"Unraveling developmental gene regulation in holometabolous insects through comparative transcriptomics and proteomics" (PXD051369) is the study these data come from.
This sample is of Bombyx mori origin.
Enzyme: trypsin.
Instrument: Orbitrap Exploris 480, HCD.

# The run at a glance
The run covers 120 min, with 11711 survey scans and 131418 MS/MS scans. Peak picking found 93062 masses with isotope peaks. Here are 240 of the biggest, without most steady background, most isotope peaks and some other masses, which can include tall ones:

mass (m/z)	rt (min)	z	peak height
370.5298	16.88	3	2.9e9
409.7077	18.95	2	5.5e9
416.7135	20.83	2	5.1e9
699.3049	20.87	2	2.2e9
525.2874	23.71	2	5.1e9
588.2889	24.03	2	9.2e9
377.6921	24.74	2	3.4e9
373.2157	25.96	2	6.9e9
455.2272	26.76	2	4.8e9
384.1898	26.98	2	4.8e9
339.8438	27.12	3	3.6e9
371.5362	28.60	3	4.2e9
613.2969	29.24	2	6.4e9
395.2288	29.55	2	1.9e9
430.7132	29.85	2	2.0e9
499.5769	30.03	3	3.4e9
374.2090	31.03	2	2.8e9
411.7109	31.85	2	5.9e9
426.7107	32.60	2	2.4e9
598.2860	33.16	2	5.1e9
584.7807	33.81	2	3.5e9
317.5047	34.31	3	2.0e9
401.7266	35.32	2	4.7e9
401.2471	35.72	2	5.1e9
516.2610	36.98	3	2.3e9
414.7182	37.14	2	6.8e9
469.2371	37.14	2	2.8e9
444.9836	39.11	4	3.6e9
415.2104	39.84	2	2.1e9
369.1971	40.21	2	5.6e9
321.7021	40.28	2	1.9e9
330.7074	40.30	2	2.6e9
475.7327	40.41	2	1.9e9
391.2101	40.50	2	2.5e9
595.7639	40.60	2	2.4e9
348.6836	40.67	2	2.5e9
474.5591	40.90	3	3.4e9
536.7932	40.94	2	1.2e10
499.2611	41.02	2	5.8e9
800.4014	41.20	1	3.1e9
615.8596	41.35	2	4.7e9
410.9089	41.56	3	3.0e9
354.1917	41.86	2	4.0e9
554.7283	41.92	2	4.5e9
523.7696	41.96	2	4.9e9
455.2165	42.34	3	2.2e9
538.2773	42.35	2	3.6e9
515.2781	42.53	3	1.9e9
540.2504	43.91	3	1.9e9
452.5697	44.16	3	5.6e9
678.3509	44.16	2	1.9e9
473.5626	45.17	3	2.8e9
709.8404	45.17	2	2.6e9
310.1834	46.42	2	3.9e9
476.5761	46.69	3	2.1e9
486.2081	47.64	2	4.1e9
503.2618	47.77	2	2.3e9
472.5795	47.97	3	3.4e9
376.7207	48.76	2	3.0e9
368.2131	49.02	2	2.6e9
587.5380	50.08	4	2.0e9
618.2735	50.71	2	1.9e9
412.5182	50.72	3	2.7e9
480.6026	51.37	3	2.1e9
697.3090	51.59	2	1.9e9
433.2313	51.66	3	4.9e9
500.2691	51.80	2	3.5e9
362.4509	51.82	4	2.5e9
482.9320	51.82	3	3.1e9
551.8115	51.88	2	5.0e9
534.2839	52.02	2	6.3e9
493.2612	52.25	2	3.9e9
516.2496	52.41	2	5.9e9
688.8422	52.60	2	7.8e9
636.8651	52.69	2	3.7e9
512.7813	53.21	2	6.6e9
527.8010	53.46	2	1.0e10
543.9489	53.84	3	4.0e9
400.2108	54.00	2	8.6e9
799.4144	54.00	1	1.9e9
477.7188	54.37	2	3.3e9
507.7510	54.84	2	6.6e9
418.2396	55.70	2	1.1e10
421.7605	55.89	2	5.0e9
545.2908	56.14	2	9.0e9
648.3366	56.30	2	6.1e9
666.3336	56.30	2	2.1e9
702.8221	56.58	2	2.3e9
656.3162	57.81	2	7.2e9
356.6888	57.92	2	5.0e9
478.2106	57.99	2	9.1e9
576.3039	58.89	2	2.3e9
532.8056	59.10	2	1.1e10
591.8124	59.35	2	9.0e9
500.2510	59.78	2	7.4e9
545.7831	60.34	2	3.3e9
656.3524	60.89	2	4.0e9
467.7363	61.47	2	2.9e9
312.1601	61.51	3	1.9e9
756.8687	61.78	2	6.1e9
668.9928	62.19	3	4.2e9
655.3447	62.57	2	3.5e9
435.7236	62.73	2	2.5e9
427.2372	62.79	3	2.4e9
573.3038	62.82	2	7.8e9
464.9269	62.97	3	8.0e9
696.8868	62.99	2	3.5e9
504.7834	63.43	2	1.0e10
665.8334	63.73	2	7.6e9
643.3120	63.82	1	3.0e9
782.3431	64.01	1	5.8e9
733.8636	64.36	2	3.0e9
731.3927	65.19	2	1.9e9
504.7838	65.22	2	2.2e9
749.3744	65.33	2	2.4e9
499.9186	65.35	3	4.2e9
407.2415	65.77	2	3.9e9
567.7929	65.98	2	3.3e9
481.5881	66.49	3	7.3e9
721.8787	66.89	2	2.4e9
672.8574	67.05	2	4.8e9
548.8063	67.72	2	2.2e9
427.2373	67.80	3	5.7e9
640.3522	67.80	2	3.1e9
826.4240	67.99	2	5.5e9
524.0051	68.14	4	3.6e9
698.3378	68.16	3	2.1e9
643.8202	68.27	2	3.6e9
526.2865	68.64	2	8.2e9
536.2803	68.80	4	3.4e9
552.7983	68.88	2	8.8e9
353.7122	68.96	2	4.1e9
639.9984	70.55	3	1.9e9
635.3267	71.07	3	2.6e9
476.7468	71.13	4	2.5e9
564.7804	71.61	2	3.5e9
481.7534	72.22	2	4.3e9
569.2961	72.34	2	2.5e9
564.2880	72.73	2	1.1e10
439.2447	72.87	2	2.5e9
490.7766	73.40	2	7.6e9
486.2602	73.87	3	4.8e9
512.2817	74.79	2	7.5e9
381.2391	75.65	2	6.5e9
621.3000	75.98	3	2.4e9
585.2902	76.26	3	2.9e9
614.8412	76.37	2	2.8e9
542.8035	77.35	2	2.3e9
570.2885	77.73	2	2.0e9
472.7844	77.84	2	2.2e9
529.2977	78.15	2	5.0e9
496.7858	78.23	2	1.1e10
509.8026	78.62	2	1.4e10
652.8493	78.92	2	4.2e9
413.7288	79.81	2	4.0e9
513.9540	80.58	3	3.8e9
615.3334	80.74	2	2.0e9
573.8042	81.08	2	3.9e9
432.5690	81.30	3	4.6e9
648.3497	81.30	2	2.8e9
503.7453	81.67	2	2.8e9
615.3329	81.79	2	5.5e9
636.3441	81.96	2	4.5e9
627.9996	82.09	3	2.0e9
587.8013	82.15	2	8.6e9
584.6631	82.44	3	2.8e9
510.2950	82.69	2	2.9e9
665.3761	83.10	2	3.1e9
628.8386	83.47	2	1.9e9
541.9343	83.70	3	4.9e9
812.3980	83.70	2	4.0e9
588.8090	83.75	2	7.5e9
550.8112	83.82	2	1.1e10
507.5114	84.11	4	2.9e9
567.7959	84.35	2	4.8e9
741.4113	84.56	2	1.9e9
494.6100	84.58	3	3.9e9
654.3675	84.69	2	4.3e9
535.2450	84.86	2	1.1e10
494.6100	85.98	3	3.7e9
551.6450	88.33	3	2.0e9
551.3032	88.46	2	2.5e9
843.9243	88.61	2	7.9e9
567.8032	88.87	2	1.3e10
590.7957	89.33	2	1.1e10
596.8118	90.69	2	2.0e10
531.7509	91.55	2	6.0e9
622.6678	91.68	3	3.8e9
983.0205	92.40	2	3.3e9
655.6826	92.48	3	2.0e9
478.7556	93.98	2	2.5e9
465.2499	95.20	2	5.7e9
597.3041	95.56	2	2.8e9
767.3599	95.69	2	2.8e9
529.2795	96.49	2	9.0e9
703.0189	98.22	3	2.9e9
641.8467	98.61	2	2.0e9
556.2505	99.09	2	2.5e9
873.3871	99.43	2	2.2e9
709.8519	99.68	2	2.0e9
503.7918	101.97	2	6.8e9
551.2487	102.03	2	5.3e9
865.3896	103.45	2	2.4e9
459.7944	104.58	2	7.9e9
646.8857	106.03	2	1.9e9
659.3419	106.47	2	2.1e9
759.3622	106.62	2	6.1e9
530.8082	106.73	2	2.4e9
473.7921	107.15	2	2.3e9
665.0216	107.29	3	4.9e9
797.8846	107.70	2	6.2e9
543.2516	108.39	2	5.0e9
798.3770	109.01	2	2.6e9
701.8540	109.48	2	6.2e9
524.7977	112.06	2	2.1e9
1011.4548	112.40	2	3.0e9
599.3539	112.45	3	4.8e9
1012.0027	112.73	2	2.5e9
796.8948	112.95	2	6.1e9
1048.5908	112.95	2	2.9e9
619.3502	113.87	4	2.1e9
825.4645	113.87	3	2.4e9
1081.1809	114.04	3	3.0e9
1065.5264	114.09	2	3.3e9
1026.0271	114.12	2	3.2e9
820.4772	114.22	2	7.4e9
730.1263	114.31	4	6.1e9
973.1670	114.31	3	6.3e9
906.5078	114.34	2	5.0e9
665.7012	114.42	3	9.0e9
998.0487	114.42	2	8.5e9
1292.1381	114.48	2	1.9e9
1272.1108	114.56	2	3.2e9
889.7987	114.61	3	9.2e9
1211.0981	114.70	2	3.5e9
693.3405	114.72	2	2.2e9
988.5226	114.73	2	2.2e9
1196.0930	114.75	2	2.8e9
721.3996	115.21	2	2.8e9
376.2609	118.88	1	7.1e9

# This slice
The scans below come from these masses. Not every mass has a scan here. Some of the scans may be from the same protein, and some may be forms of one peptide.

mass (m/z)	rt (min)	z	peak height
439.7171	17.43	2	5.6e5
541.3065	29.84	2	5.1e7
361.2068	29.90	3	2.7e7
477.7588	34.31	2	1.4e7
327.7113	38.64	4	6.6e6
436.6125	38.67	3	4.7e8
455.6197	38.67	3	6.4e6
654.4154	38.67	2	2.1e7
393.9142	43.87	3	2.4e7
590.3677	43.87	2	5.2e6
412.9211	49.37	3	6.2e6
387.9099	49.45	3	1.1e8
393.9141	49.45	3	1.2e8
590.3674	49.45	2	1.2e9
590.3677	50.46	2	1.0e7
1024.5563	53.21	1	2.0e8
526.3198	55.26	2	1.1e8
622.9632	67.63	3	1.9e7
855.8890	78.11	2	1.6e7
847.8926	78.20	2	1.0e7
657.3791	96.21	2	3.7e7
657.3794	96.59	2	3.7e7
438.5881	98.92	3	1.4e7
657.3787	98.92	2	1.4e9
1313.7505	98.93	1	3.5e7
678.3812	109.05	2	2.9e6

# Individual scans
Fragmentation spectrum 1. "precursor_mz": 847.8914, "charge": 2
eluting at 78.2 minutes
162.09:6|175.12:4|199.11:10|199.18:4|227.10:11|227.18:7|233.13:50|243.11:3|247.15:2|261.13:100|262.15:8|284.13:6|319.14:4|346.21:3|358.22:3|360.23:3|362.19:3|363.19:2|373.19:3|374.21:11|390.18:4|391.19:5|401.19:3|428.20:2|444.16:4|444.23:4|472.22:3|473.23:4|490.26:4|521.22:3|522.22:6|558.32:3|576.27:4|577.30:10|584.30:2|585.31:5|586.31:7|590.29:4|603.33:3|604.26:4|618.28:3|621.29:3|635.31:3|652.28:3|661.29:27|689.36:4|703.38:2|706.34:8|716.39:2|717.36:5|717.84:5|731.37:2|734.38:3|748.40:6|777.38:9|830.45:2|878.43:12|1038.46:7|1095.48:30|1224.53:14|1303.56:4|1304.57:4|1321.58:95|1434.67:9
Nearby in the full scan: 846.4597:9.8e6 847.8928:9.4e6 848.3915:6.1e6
Top candidate: [+26.0157]-YALPEGC[+57.0215]TAESVESR
Confidence: 85%
Runners-up: none
Protein: Heat shock protein hsp 19.9 (Hsp19.9, Q5R1P7)
Annotation: 175.12 [y1] | 262.15 [y2] | 577.30 [y5] | 706.34 [y6] | 777.38 [y7] | 878.43 [y8] | 1038.46 [y9] | 1095.48 [y10] | 1224.53 [y11] | 1321.58 [y12] | 661.29 [y12^2+] | 1434.67 [y13] | 717.84 [y13^2+] | 261.13 [b2] | 374.21 [b3] | 1303.56 [y12-H2O] | 652.28 [y12-H2O^2+] | 162.09 [a1] | 233.13 [a2] | 346.21 [a3] | 199.11 [int PE-CO] | 227.10 [int PE] | 284.13 [int PEG] | 444.16 [int PEGC[+57.0215]] | 1304.57 [y12-H2O M+1]

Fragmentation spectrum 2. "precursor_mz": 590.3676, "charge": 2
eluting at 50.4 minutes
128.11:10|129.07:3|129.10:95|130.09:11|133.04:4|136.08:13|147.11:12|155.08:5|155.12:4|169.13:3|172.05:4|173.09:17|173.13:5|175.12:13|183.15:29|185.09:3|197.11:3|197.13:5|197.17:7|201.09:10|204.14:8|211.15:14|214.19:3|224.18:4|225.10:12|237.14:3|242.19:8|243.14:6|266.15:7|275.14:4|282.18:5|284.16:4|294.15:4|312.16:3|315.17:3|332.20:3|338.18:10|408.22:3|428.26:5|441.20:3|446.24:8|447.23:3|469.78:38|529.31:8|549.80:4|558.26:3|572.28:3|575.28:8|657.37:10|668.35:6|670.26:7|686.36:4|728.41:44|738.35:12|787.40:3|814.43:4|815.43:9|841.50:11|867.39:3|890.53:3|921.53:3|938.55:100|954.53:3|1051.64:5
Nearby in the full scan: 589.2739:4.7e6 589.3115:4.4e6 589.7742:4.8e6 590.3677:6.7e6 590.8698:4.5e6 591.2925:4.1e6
Top candidate: KIPIAQTGPVR
Confidence: 99%
Runners-up: none
Protein: Heat shock protein hsp 19.9 (Hsp19.9, Q5R1P7)
Annotation: 175.12 [y1] | 428.26 [y4] | 529.31 [y5] | 657.37 [y6] | 728.41 [y7] | 841.50 [y8] | 938.55 [y9] | 469.78 [y9^2+] | 1051.64 [y10] | 242.19 [b2] | 921.53 [y9-NH3] | 224.18 [b2-H2O] | 214.19 [a2] | 282.18 [int PIA]

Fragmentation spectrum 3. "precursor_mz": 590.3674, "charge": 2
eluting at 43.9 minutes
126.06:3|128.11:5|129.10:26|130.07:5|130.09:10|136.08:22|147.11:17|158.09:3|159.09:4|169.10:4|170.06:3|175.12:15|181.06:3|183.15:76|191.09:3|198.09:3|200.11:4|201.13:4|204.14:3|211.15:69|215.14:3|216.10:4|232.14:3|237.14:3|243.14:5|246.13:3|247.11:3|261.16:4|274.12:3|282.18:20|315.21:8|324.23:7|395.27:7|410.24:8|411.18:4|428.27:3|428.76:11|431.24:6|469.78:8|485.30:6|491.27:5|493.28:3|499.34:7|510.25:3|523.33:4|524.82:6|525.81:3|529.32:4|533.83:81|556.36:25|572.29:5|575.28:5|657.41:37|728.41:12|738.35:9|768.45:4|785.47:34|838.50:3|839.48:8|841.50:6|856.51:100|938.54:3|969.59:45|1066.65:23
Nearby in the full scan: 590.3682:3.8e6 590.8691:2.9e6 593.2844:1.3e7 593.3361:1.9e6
Top candidate: IPIAQTGPVRK
Confidence: 99%
Runners-up: none
Protein: Heat shock protein hsp 19.9 (Hsp19.9, Q5R1P7)
Annotation: 147.11 [y1] | 499.34 [y4] | 556.36 [y5] | 657.41 [y6] | 785.47 [y7] | 856.51 [y8] | 428.76 [y8^2+] | 969.59 [y9] | 485.30 [y9^2+] | 1066.65 [y10] | 533.83 [y10^2+] | 211.15 [b2] | 324.23 [b3] | 395.27 [b4] | 523.33 [b5] | 129.10 [y1-H2O] | 130.09 [y1-NH3] | 768.45 [y7-NH3] | 838.50 [y8-H2O] | 839.48 [y8-NH3] | 524.82 [y10-H2O^2+] | 183.15 [a2] | 200.11 [int AQ] | 282.18 [int PIA] | 410.24 [int PIAQ]

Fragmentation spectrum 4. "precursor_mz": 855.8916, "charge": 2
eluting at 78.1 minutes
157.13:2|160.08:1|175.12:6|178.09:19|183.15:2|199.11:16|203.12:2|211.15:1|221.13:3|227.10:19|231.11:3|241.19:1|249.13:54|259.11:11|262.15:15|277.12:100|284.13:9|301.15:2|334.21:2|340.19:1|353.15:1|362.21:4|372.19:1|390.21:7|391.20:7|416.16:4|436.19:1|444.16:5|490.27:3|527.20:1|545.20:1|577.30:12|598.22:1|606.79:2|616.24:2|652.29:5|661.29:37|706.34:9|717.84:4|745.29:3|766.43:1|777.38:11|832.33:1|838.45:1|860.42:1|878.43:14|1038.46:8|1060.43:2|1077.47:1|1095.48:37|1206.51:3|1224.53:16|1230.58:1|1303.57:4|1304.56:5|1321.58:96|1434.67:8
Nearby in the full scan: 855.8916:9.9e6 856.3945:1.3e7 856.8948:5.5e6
Relative to scan 1, the neutral mass is about 16.00 Da heavier. Shared peaks include that scan's y8, y9, y10, y11, y12, y12^2+, y13 and y13^2+. Shifted by that mass: that scan's b2 to 277.12, b3 to 390.21.
Top candidate: [+42.0106]-YALPEGC[+57.0215]TAESVESR
Confidence: 75%
Runners-up: none
Protein: Heat shock protein hsp 19.9 (Hsp19.9, Q5R1P7), if the peptide is right
Annotation: 175.12 [y1] | 262.15 [y2] | 391.20 [y3] | 490.27 [y4] | 577.30 [y5] | 706.34 [y6] | 777.38 [y7] | 878.43 [y8] | 1038.46 [y9] | 1095.48 [y10] | 1224.53 [y11] | 1321.58 [y12] | 661.29 [y12^2+] | 1434.67 [y13] | 717.84 [y13^2+] | 277.12 [b2] | 390.21 [b3] | 860.42 [y8-H2O] | 1077.47 [y10-H2O] | 1206.51 [y11-H2O] | 1303.57 [y12-H2O] | 1304.56 [y12-NH3] | 652.29 [y12-H2O^2+] | 259.11 [b2-H2O] | 372.19 [b3-H2O] | 178.09 [a1] | 249.13 [a2] | 362.21 [a3] | 183.15 [int LP-CO] | 199.11 [int PE-CO] | 211.15 [int LP] | 227.10 [int PE] | 284.13 [int PEG] | 340.19 [int LPE] | 444.16 [int PEGC[+57.0215]] | 545.20 [int PEGC[+57.0215]T]

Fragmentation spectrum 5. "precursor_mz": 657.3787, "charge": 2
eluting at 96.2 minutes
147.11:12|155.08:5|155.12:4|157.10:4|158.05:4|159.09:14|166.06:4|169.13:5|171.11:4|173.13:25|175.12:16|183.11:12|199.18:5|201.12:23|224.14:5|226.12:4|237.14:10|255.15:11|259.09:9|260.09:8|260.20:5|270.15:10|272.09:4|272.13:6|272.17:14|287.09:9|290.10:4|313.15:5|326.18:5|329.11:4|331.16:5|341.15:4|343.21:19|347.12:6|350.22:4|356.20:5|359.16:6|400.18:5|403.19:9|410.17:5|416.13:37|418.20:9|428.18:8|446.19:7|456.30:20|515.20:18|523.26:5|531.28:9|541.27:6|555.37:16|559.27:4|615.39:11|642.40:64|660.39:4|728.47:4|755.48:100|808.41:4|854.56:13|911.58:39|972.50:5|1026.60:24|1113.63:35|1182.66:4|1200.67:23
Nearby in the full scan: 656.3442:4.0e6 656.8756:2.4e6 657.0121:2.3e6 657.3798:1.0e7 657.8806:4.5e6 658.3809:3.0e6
Top candidate: LSSDGVLSVIAPR
Confidence: 99%
Runners-up: none
Protein: Heat shock protein hsp 19.9 (Hsp19.9, Q5R1P7)
Annotation: 175.12 [y1] | 272.17 [y2] | 343.21 [y3] | 456.30 [y4] | 555.37 [y5] | 642.40 [y6] | 755.48 [y7] | 854.56 [y8] | 911.58 [y9] | 1026.60 [y10] | 1113.63 [y11] | 1200.67 [y12] | 201.12 [b2] | 403.19 [b4] | 559.27 [b6] | 255.15 [y2-NH3] | 326.18 [y3-NH3] | 1182.66 [y12-H2O] | 183.11 [b2-H2O] | 270.15 [b3-H2O] | 541.27 [b6-H2O] | 173.13 [a2] | 531.28 [a6] | 157.10 [int GV] | 260.09 [int SDG] | 272.09 [int SSD-H2O] | 272.13 [int DGV] | 290.10 [int SSD] | 347.12 [int SSDG] | 359.16 [int SDGV]

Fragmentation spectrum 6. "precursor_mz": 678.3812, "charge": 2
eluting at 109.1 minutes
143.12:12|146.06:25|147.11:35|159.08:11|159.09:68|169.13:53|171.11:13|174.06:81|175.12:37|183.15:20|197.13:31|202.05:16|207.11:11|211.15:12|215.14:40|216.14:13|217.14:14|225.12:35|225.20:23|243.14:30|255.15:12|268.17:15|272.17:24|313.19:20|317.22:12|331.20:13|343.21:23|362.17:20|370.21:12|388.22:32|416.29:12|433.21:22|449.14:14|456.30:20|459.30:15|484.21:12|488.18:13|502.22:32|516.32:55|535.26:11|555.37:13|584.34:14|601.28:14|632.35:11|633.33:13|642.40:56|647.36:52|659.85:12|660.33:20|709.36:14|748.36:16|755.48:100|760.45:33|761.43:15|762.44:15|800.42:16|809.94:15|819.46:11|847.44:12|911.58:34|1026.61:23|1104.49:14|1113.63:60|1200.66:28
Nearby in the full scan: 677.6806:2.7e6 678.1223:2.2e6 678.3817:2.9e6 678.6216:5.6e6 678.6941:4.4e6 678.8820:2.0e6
Compared with scan 5, the neutral mass is about 42.01 Da heavier. Recurring here: that scan's y4, y5, y6, y7, y9, y10, y11 and y12. Moved by the same mass: scan 5's b2 to 243.14, b6 to 601.28.
Top candidate: [+42.0106]-LSSDGVLSVIAPR
Confidence: 85%
Runners-up: none
Protein: Heat shock protein hsp 19.9 (Hsp19.9, Q5R1P7)
Annotation: 175.12 [y1] | 272.17 [y2] | 343.21 [y3] | 456.30 [y4] | 555.37 [y5] | 642.40 [y6] | 755.48 [y7] | 911.58 [y9] | 1026.61 [y10] | 1113.63 [y11] | 1200.66 [y12] | 243.14 [b2] | 502.22 [b5] | 601.28 [b6] | 255.15 [y2-NH3] | 313.19 [y6-NH3^2+] | 225.12 [b2-H2O] | 484.21 [b5-H2O] | 215.14 [a2]

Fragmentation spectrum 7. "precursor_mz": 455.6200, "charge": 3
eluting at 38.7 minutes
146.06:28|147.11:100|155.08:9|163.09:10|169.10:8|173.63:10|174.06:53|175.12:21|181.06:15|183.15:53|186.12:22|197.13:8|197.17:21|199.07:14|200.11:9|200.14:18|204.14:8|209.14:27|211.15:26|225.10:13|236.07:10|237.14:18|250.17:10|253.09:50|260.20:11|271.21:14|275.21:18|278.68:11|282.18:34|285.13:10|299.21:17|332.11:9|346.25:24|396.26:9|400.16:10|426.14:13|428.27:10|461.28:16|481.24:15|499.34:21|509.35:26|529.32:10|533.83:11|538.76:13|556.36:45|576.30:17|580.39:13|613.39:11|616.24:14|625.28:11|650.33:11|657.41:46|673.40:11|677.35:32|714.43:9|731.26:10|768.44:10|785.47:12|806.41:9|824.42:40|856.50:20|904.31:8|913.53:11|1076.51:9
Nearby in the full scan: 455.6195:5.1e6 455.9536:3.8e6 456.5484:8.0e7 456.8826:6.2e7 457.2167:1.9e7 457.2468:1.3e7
Relative to scan 3, the neutral mass is about 185.12 Da heavier. The peaks in common include that scan's y1, y4, y5, y6, y7, y8 and y10^2+. Moved by the same mass: scan 3's b2 to 396.26 (b3 here), b3 to 509.35 (b4 here), b4 to 580.39 (b5 here).
Top candidate: K[+57.0215]IPIAQTGPVRK
Confidence: 80%
Runners-up: [+57.0215]-KIPIAQTGPVRK (prob. 10%)
Too few site-determining ions to place the modification firmly.
Protein: Heat shock protein hsp 19.9 (Hsp19.9, Q5R1P7)
Annotation, assuming the first: 147.11 [y1] | 499.34 [y4] | 250.17 [y4^2+] | 556.36 [y5] | 278.68 [y5^2+] | 657.41 [y6] | 785.47 [y7] | 856.50 [y8] | 533.83 [y10^2+] | 299.21 [b2] | 396.26 [b3] | 509.35 [b4] | 580.39 [b5] | 768.44 [y7-NH3] | 282.18 [b2-NH3] | 271.21 [a2]

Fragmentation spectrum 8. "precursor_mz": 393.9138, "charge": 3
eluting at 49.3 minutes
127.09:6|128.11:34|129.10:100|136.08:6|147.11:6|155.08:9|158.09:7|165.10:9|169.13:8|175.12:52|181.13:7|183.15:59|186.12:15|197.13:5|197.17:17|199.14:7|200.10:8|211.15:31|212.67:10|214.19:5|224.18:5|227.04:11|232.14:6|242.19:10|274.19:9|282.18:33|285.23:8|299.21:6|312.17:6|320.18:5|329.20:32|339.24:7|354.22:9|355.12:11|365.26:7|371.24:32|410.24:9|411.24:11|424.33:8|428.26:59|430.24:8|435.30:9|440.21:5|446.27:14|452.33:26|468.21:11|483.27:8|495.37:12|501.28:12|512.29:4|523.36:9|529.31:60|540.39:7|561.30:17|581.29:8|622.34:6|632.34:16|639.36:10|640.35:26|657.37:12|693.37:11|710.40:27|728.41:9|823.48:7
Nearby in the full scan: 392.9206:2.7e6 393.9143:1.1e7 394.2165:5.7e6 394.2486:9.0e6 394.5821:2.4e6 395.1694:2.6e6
The same neutral mass as scan 2, in a different charge state. Recurring here: that scan's b2, y1, y4, y5, y6 and y7.
Top candidate: KIPIAQTGPVR
Confidence: 99%
Runners-up: none
Protein: Heat shock protein hsp 19.9 (Hsp19.9, Q5R1P7)
Annotation: 175.12 [y1] | 274.19 [y2] | 371.24 [y3] | 186.12 [y3^2+] | 428.26 [y4] | 529.31 [y5] | 657.37 [y6] | 728.41 [y7] | 242.19 [b2] | 339.24 [b3] | 452.33 [b4] | 523.36 [b5] | 158.09 [y1-NH3] | 354.22 [y3-NH3] | 411.24 [y4-NH3] | 639.36 [y6-H2O] | 640.35 [y6-NH3] | 320.18 [y6-H2O^2+] | 710.40 [y7-H2O] | 823.48 [y8-H2O] | 224.18 [b2-H2O] | 435.30 [b4-NH3] | 214.19 [a2] | 424.33 [a4] | 495.37 [a5] | 127.09 [int GP-CO] | 155.08 [int GP] | 183.15 [int IP-CO] | 200.10 [int AQ] | 211.15 [int IP] | 282.18 [int PIA]

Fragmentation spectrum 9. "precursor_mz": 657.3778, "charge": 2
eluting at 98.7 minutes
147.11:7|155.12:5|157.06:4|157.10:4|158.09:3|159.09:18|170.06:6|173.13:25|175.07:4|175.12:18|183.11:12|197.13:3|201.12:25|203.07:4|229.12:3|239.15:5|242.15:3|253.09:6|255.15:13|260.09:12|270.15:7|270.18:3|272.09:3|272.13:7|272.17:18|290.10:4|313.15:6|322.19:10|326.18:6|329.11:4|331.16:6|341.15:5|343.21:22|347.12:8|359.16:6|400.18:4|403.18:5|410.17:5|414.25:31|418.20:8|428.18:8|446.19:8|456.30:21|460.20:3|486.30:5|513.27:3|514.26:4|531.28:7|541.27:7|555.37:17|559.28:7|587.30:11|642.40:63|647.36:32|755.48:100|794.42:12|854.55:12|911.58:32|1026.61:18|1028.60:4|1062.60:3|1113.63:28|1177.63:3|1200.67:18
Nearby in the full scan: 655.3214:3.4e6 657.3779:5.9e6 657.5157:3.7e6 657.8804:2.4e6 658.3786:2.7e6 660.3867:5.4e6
The same precursor as scan 5, but 3 min later. Shared peaks include that scan's y5, y6, y7, y8, y9, y10, y11 and y12.
Top candidate: LSSDGVLSVIAPR
Confidence: 99%
Runners-up: none
Protein: Heat shock protein hsp 19.9 (Hsp19.9, Q5R1P7)
Annotation: 175.12 [y1] | 272.17 [y2] | 343.21 [y3] | 456.30 [y4] | 555.37 [y5] | 642.40 [y6] | 755.48 [y7] | 854.55 [y8] | 911.58 [y9] | 1026.61 [y10] | 1113.63 [y11] | 1200.67 [y12] | 201.12 [b2] | 403.18 [b4] | 460.20 [b5] | 559.28 [b6] | 158.09 [y1-NH3] | 255.15 [y2-NH3] | 326.18 [y3-NH3] | 183.11 [b2-H2O] | 270.15 [b3-H2O] | 541.27 [b6-H2O] | 173.13 [a2] | 531.28 [a6] | 157.06 [int SS-H2O] | 157.10 [int GV] | 175.07 [int SS] | 203.07 [int SD] | 260.09 [int SDG] | 270.18 [int GVL] | 272.09 [int SSD-H2O] | 272.13 [int DGV] | 290.10 [int SSD] | 347.12 [int SSDG] | 359.16 [int SDGV]

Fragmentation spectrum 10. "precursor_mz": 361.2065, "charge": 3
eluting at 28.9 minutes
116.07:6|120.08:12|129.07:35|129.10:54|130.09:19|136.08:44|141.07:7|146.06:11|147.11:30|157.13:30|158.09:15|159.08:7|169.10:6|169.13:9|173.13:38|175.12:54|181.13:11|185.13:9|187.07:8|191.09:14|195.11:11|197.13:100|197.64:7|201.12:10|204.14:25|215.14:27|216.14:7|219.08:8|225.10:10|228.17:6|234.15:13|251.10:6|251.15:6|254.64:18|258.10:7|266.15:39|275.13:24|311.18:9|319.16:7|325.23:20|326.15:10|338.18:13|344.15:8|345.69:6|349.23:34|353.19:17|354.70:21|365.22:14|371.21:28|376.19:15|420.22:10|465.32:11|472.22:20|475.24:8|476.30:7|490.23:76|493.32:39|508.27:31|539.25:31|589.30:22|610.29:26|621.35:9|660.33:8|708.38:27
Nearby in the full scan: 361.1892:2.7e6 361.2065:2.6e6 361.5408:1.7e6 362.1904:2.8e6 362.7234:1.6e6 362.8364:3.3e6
Top candidate: KVPPAVEGER
Confidence: 99%
Runners-up: none
Protein: Heat shock protein hsp 19.9 (Hsp19.9, Q5R1P7)
Annotation: 175.12 [y1] | 490.23 [y4] | 589.30 [y5] | 660.33 [y6] | 228.17 [b2] | 325.23 [b3] | 493.32 [b5] | 158.09 [y1-NH3] | 344.15 [y3-NH3] | 472.22 [y4-H2O] | 465.32 [a5] | 266.15 [int PPA] | 365.22 [int VPPA]
Probably co-isolated: LAYGDGK (2+), giving 147.11 [y1] | 185.13 [b2] | 204.14 [y2] | 319.16 [y3] | 376.19 [y4] | 539.25 [y5] | 610.29 [y6]

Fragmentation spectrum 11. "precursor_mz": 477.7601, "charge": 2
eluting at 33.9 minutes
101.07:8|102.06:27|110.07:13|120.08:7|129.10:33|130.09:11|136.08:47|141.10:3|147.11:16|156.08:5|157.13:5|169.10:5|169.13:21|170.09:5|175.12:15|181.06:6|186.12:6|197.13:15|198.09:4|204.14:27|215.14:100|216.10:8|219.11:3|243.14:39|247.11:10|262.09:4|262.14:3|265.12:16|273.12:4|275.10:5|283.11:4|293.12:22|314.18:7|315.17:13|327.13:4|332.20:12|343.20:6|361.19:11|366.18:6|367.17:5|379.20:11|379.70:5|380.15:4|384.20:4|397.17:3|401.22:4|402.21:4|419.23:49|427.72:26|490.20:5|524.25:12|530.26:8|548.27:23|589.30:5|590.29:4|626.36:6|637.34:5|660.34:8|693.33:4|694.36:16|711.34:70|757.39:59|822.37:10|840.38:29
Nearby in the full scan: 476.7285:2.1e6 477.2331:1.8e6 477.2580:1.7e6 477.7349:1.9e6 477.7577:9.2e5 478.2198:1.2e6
Top candidate: VPPAVEGER as its M+1 isotope
Confidence: 99%
Runners-up: none
Protein: Heat shock protein hsp 19.9 (Hsp19.9, Q5R1P7)
Annotation: 175.12 [y1] | 361.19 [y3] | 589.30 [y5] | 660.34 [y6] | 757.39 [y7] | 427.72 [y8^2+] | 197.13 [b2] | 169.13 [a2] | 102.06 [imm E]

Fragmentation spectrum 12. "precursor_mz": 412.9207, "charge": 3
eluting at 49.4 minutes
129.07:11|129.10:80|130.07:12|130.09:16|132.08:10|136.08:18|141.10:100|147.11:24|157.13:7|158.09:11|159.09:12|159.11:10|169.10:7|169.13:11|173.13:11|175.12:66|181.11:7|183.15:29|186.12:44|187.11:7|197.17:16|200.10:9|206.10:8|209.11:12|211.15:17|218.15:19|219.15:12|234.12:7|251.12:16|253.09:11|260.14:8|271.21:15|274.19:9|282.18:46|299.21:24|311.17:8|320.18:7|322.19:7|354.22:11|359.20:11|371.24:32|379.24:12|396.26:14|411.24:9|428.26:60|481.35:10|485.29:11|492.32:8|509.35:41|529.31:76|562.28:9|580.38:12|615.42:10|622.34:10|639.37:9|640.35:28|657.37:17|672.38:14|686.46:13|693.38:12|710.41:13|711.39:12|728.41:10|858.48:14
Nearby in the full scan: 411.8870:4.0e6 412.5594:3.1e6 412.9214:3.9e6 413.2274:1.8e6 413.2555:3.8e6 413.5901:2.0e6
Relative to scan 2, the neutral mass is about 57.02 Da heavier. The peaks in common include scan 2's y1, y4, y5, y6 and y7. Shifted by that mass: scan 2's b2 to 299.21.
Top candidate: [+57.0215]-KIPIAQTGPVR
Confidence: 55%
Runners-up: K[+57.0215]IPIAQTGPVR (prob. 20%)
Too few site-determining ions to place the modification firmly.
Protein: Heat shock protein hsp 19.9 (Hsp19.9, Q5R1P7), if the peptide is right
Annotation, assuming the first: 175.12 [y1] | 274.19 [y2] | 371.24 [y3] | 428.26 [y4] | 529.31 [y5] | 657.37 [y6] | 728.41 [y7] | 186.12 [b1] | 299.21 [b2] | 396.26 [b3] | 509.35 [b4] | 580.38 [b5] | 158.09 [y1-NH3] | 354.22 [y3-NH3] | 411.24 [y4-NH3] | 640.35 [y6-NH3] | 320.18 [y6-H2O^2+] | 282.18 [b2-NH3] | 141.10 [b2-H2O^2+] | 379.24 [b3-NH3] | 492.32 [b4-NH3] | 271.21 [a2] | 481.35 [a4] | 183.15 [int IP-CO] | 200.10 [int AQ] | 211.15 [int IP]

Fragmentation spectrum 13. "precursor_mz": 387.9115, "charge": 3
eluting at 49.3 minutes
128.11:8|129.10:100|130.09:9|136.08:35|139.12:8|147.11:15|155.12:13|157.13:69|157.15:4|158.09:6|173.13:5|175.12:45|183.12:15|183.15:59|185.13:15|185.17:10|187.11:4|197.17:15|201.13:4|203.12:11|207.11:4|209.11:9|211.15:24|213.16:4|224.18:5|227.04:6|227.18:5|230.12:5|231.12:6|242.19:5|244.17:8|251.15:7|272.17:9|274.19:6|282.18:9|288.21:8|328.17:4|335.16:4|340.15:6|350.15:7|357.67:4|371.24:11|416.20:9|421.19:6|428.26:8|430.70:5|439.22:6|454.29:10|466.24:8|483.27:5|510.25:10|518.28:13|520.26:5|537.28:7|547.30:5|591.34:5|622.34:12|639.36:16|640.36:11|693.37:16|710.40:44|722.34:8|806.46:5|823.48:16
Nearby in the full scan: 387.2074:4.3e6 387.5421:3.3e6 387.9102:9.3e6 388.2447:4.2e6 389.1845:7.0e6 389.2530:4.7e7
Relative to scan 8, this peptide measures about 18.01 Da lighter. The peaks in common include that scan's b2, y1, y2, y3 and y4. Shifted by that mass: scan 8's y6 to 639.36, y7 to 710.40.
Top candidate: KIPIAQT[-18.0106]GPVR
Confidence: 85%
Runners-up: none
Protein: Heat shock protein hsp 19.9 (Hsp19.9, Q5R1P7)
Annotation: 175.12 [y1] | 274.19 [y2] | 371.24 [y3] | 428.26 [y4] | 639.36 [y6] | 710.40 [y7] | 823.48 [y8] | 242.19 [b2] | 158.09 [y1-NH3] | 622.34 [y6-NH3] | 693.37 [y7-NH3] | 806.46 [y8-NH3] | 224.18 [b2-H2O] | 282.18 [int PIA]

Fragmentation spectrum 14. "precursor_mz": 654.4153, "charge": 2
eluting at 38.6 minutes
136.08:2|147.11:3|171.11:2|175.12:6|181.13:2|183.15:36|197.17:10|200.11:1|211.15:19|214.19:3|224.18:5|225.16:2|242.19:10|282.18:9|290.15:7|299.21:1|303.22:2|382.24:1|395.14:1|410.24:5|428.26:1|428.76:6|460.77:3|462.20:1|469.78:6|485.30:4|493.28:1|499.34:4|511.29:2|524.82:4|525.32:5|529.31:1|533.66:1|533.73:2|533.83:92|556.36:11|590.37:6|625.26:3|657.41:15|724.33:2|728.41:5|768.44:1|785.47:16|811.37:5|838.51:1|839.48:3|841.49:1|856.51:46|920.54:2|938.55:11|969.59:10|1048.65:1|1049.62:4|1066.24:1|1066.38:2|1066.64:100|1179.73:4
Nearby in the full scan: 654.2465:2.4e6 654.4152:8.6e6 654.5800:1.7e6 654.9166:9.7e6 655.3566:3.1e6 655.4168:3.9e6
Against scan 2, the neutral mass is about 128.10 Da heavier. Shared peaks include scan 2's b2. Moved by the same mass: scan 2's y1 to 303.22 (y2 here), y4 to 556.36 (y5 here), y5 to 657.41 (y6 here), y6 to 785.47 (y7 here), y7 to 856.51 (y8 here).
Top candidate: KIPIAQTGPVRK
Confidence: 99%
Runners-up: none
Protein: Heat shock protein hsp 19.9 (Hsp19.9, Q5R1P7)
Annotation: 147.11 [y1] | 303.22 [y2] | 499.34 [y4] | 556.36 [y5] | 657.41 [y6] | 785.47 [y7] | 856.51 [y8] | 428.76 [y8^2+] | 969.59 [y9] | 485.30 [y9^2+] | 1066.64 [y10] | 533.83 [y10^2+] | 1179.73 [y11] | 590.37 [y11^2+] | 242.19 [b2] | 768.44 [y7-NH3] | 839.48 [y8-NH3] | 1049.62 [y10-NH3] | 524.82 [y10-H2O^2+] | 525.32 [y10-NH3^2+] | 224.18 [b2-H2O] | 225.16 [b2-NH3] | 214.19 [a2] | 183.15 [int IP-CO] | 200.11 [int AQ] | 211.15 [int IP] | 282.18 [int PIA] | 410.24 [int PIAQ] | 511.29 [int PIAQT]

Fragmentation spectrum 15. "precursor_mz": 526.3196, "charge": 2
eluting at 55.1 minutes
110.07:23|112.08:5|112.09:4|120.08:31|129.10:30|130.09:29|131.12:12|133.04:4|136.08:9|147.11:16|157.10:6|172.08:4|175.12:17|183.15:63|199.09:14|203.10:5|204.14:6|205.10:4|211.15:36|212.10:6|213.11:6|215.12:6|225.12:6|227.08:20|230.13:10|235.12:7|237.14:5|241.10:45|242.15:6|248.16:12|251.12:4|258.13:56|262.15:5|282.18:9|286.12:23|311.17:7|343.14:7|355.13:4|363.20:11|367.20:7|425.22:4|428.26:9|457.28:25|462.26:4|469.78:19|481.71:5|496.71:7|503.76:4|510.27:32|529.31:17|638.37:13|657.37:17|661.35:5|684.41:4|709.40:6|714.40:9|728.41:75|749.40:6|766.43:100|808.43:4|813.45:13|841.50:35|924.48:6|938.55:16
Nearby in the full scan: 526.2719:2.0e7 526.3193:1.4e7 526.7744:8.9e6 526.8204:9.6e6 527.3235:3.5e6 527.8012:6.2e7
Compared with scan 8, this peptide measures about 128.09 Da lighter. Recurring here: that scan's y4, y5, y6 and y7. Moved by the same mass: scan 8's b3 to 211.15 (b2 here).
Top candidate: IPIAQTGPVR
Confidence: 99%
Runners-up: none
Protein: Heat shock protein hsp 19.9 (Hsp19.9, Q5R1P7)
Annotation: 428.26 [y4] | 529.31 [y5] | 657.37 [y6] | 728.41 [y7] | 841.50 [y8] | 938.55 [y9] | 469.78 [y9^2+] | 211.15 [b2] | 183.15 [a2] | 282.18 [int PIA] | 112.09 [imm R-NH3]

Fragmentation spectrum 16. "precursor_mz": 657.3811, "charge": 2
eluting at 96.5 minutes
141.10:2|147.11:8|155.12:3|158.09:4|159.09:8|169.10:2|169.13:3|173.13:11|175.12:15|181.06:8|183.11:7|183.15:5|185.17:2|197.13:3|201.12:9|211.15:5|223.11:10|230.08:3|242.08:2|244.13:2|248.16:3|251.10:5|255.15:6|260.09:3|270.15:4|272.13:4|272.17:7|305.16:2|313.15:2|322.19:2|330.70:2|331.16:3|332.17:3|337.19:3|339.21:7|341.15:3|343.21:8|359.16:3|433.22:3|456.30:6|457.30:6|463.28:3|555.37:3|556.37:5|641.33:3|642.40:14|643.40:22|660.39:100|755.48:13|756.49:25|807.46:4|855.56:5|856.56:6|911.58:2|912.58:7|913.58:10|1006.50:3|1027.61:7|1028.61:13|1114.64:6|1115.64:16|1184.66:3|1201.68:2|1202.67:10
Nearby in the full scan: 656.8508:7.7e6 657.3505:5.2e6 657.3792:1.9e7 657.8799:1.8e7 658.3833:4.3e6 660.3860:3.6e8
The same precursor as scan 5 and at about the same time. Recurring here: that scan's y1, y2, y3, y4, y5, y6, y7 and y9.
Top candidate: LSSDGVLSVIAPR
Confidence: 98%
Runners-up: none
Protein: Heat shock protein hsp 19.9 (Hsp19.9, Q5R1P7)
Annotation: 175.12 [y1] | 272.17 [y2] | 343.21 [y3] | 456.30 [y4] | 555.37 [y5] | 642.40 [y6] | 755.48 [y7] | 911.58 [y9] | 201.12 [b2] | 158.09 [y1-NH3] | 255.15 [y2-NH3] | 183.11 [b2-H2O] | 270.15 [b3-H2O] | 173.13 [a2] | 242.08 [int SDG-H2O] | 260.09 [int SDG] | 272.13 [int DGV] | 359.16 [int SDGV]

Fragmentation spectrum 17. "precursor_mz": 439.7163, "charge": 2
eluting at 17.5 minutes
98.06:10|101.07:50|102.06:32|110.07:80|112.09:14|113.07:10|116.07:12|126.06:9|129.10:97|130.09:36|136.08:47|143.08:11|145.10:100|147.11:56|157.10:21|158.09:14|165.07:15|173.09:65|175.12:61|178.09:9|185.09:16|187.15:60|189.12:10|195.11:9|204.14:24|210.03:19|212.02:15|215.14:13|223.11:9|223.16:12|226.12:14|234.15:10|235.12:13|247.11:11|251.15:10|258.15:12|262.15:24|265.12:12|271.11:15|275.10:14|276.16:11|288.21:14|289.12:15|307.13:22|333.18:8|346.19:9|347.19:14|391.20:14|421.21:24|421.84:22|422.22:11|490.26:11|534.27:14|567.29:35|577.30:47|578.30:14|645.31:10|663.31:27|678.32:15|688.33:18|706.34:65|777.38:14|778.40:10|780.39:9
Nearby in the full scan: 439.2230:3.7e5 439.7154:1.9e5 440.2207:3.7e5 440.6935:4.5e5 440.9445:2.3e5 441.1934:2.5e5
Compared with scan 1, the neutral mass is about 816.35 Da lighter. Recurring here: scan 1's y1, y2, y5, y6 and y7.
Top candidate: TAESVESR
Confidence: 99%
Runners-up: none
Protein: Heat shock protein hsp 19.9 (Hsp19.9, Q5R1P7)
Annotation: 175.12 [y1] | 262.15 [y2] | 391.20 [y3] | 490.26 [y4] | 577.30 [y5] | 706.34 [y6] | 777.38 [y7] | 173.09 [b2] | 158.09 [y1-NH3] | 688.33 [y6-H2O] | 145.10 [a2] | 102.06 [imm E] | 112.09 [imm R-NH3]

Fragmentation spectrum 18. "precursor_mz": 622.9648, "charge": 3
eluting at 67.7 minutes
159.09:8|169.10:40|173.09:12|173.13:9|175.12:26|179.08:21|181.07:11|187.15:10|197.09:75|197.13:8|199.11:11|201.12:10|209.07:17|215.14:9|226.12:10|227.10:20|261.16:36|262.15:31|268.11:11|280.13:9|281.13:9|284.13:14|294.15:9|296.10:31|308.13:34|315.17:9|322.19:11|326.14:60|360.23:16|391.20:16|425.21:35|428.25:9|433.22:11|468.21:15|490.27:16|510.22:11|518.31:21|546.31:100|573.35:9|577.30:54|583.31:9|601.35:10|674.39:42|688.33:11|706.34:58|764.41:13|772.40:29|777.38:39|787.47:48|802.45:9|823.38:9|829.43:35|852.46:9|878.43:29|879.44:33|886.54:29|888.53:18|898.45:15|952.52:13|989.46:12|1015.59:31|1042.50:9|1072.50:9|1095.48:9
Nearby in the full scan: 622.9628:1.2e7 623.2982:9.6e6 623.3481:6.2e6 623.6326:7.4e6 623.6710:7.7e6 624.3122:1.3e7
Compared with scan 17, this peptide measures about 988.45 Da heavier. Shared peaks include that scan's y1, y2, y3, y4, y5, y6 and y7.
Top candidate: [+42.0106]-RYALPEGC[+57.0215]TAESVESR
Confidence: 70%
Runners-up: none
Protein: Heat shock protein hsp 19.9 (Hsp19.9, Q5R1P7), if the peptide is right
Annotation: 175.12 [y1] | 262.15 [y2] | 391.20 [y3] | 490.27 [y4] | 577.30 [y5] | 706.34 [y6] | 777.38 [y7] | 878.43 [y8] | 1095.48 [y10] | 433.22 [b3] | 546.31 [b4] | 322.19 [b5^2+] | 772.40 [b6] | 829.43 [b7] | 989.46 [b8] | 688.33 [y6-H2O] | 1072.50 [b9-H2O] | 518.31 [a4] | 284.13 [int PEG]

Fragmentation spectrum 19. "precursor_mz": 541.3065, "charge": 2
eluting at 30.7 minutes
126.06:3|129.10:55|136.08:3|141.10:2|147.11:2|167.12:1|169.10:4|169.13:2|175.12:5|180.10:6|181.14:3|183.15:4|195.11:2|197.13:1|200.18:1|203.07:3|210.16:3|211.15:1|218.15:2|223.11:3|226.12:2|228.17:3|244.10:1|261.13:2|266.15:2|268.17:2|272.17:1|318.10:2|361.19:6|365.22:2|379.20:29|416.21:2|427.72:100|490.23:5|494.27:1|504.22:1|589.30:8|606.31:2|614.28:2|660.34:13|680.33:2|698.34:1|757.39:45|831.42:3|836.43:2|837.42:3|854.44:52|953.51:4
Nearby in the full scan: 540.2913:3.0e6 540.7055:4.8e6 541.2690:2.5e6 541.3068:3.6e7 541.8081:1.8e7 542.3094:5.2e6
The same neutral mass as scan 10, in a different charge state, but 2 min later. Recurring here: that scan's b2, y1, y4, y5 and y6.
Top candidate: KVPPAVEGER
Confidence: 99%
Runners-up: none
Protein: Heat shock protein hsp 19.9 (Hsp19.9, Q5R1P7)
Annotation: 175.12 [y1] | 361.19 [y3] | 490.23 [y4] | 589.30 [y5] | 660.34 [y6] | 757.39 [y7] | 379.20 [y7^2+] | 854.44 [y8] | 427.72 [y8^2+] | 953.51 [y9] | 228.17 [b2] | 836.43 [y8-H2O] | 837.42 [y8-NH3] | 210.16 [b2-H2O] | 211.15 [b2-NH3] | 200.18 [a2] | 141.10 [int PA-CO] | 167.12 [int PP-CO] | 169.10 [int PA] | 169.13 [int VP-CO] | 195.11 [int PP] | 197.13 [int VP] | 266.15 [int PPA] | 268.17 [int PAV] | 365.22 [int VPPA] | 494.27 [int PPAVE]

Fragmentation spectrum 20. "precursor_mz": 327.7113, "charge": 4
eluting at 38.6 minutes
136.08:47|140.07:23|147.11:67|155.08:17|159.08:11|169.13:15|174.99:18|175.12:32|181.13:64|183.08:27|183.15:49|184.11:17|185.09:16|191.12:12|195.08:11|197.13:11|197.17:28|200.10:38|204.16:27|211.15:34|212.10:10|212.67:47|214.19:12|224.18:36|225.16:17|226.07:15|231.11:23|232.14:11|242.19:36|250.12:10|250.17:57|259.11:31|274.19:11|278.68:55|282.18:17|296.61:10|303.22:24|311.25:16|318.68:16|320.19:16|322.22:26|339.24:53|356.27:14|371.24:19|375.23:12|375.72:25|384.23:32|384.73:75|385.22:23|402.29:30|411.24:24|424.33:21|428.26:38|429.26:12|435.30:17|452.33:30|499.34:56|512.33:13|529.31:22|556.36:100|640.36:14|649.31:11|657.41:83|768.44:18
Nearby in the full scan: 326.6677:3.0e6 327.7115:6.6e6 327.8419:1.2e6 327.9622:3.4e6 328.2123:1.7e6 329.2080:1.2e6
The same neutral mass as scan 14, at another charge and at about the same time. Recurring here: scan 14's b2, y1, y2, y4, y5 and y6.
Top candidate: KIPIAQTGPVRK
Confidence: 99%
Runners-up: none
Protein: Heat shock protein hsp 19.9 (Hsp19.9, Q5R1P7)
Annotation: 147.11 [y1] | 303.22 [y2] | 402.29 [y3] | 499.34 [y4] | 250.17 [y4^2+] | 556.36 [y5] | 278.68 [y5^2+] | 657.41 [y6] | 242.19 [b2] | 339.24 [b3] | 452.33 [b4] | 768.44 [y7-NH3] | 384.23 [y7-H2O^2+] | 384.73 [y7-NH3^2+] | 224.18 [b2-H2O] | 225.16 [b2-NH3] | 322.22 [b3-NH3] | 435.30 [b4-NH3] | 214.19 [a2] | 311.25 [a3] | 424.33 [a4] | 155.08 [int GP] | 159.08 [int TG] | 169.13 [int PV-CO] | 183.15 [int IP-CO] | 197.13 [int PV] | 200.10 [int AQ] | 211.15 [int IP] | 282.18 [int PIA]

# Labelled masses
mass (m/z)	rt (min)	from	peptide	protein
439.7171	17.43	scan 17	TAESVESR	Hsp19.9
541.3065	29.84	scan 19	KVPPAVEGER	Hsp19.9
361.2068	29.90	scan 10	KVPPAVEGER	Hsp19.9
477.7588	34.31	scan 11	VPPAVEGER as its M+1 isotope	Hsp19.9
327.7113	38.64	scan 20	KIPIAQTGPVRK	Hsp19.9
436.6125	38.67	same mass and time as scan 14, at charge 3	KIPIAQTGPVRK	Hsp19.9
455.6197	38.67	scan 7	K[+57.0215]IPIAQTGPVRK (site uncertain)	Hsp19.9
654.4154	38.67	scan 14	KIPIAQTGPVRK	Hsp19.9
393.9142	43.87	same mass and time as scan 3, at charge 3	IPIAQTGPVRK	Hsp19.9
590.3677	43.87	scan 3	IPIAQTGPVRK	Hsp19.9
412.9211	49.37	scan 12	[+57.0215]-KIPIAQTGPVR (uncertain)	Hsp19.9, if the peptide is right
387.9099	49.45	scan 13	KIPIAQT[-18.0106]GPVR	Hsp19.9
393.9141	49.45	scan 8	KIPIAQTGPVR	Hsp19.9
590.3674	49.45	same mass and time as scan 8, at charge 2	KIPIAQTGPVR	Hsp19.9
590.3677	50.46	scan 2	KIPIAQTGPVR	Hsp19.9
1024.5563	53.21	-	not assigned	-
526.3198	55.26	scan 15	IPIAQTGPVR	Hsp19.9
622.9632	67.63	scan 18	[+42.0106]-RYALPEGC[+57.0215]TAESVESR (uncertain)	Hsp19.9, if the peptide is right
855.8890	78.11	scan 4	[+42.0106]-YALPEGC[+57.0215]TAESVESR (uncertain)	Hsp19.9, if the peptide is right
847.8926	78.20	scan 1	[+26.0157]-YALPEGC[+57.0215]TAESVESR	Hsp19.9
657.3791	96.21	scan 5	LSSDGVLSVIAPR	Hsp19.9
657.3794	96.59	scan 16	LSSDGVLSVIAPR	Hsp19.9
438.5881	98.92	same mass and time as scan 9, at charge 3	LSSDGVLSVIAPR	Hsp19.9
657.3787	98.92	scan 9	LSSDGVLSVIAPR	Hsp19.9
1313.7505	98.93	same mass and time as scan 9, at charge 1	LSSDGVLSVIAPR	Hsp19.9
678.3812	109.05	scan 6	[+42.0106]-LSSDGVLSVIAPR	Hsp19.9

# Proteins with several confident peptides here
- Scans 1, 2, 3, 5, 6, 7, 8, 9, 10, 11, 13, 14, 15, 16, 17, 19 and 20: 9 peptides of Heat shock protein hsp 19.9 (Hsp19.9, Q5R1P7). These scans cover residues 117-166 of its 177 residues. Scans 4, 12 and 18 may belong here too.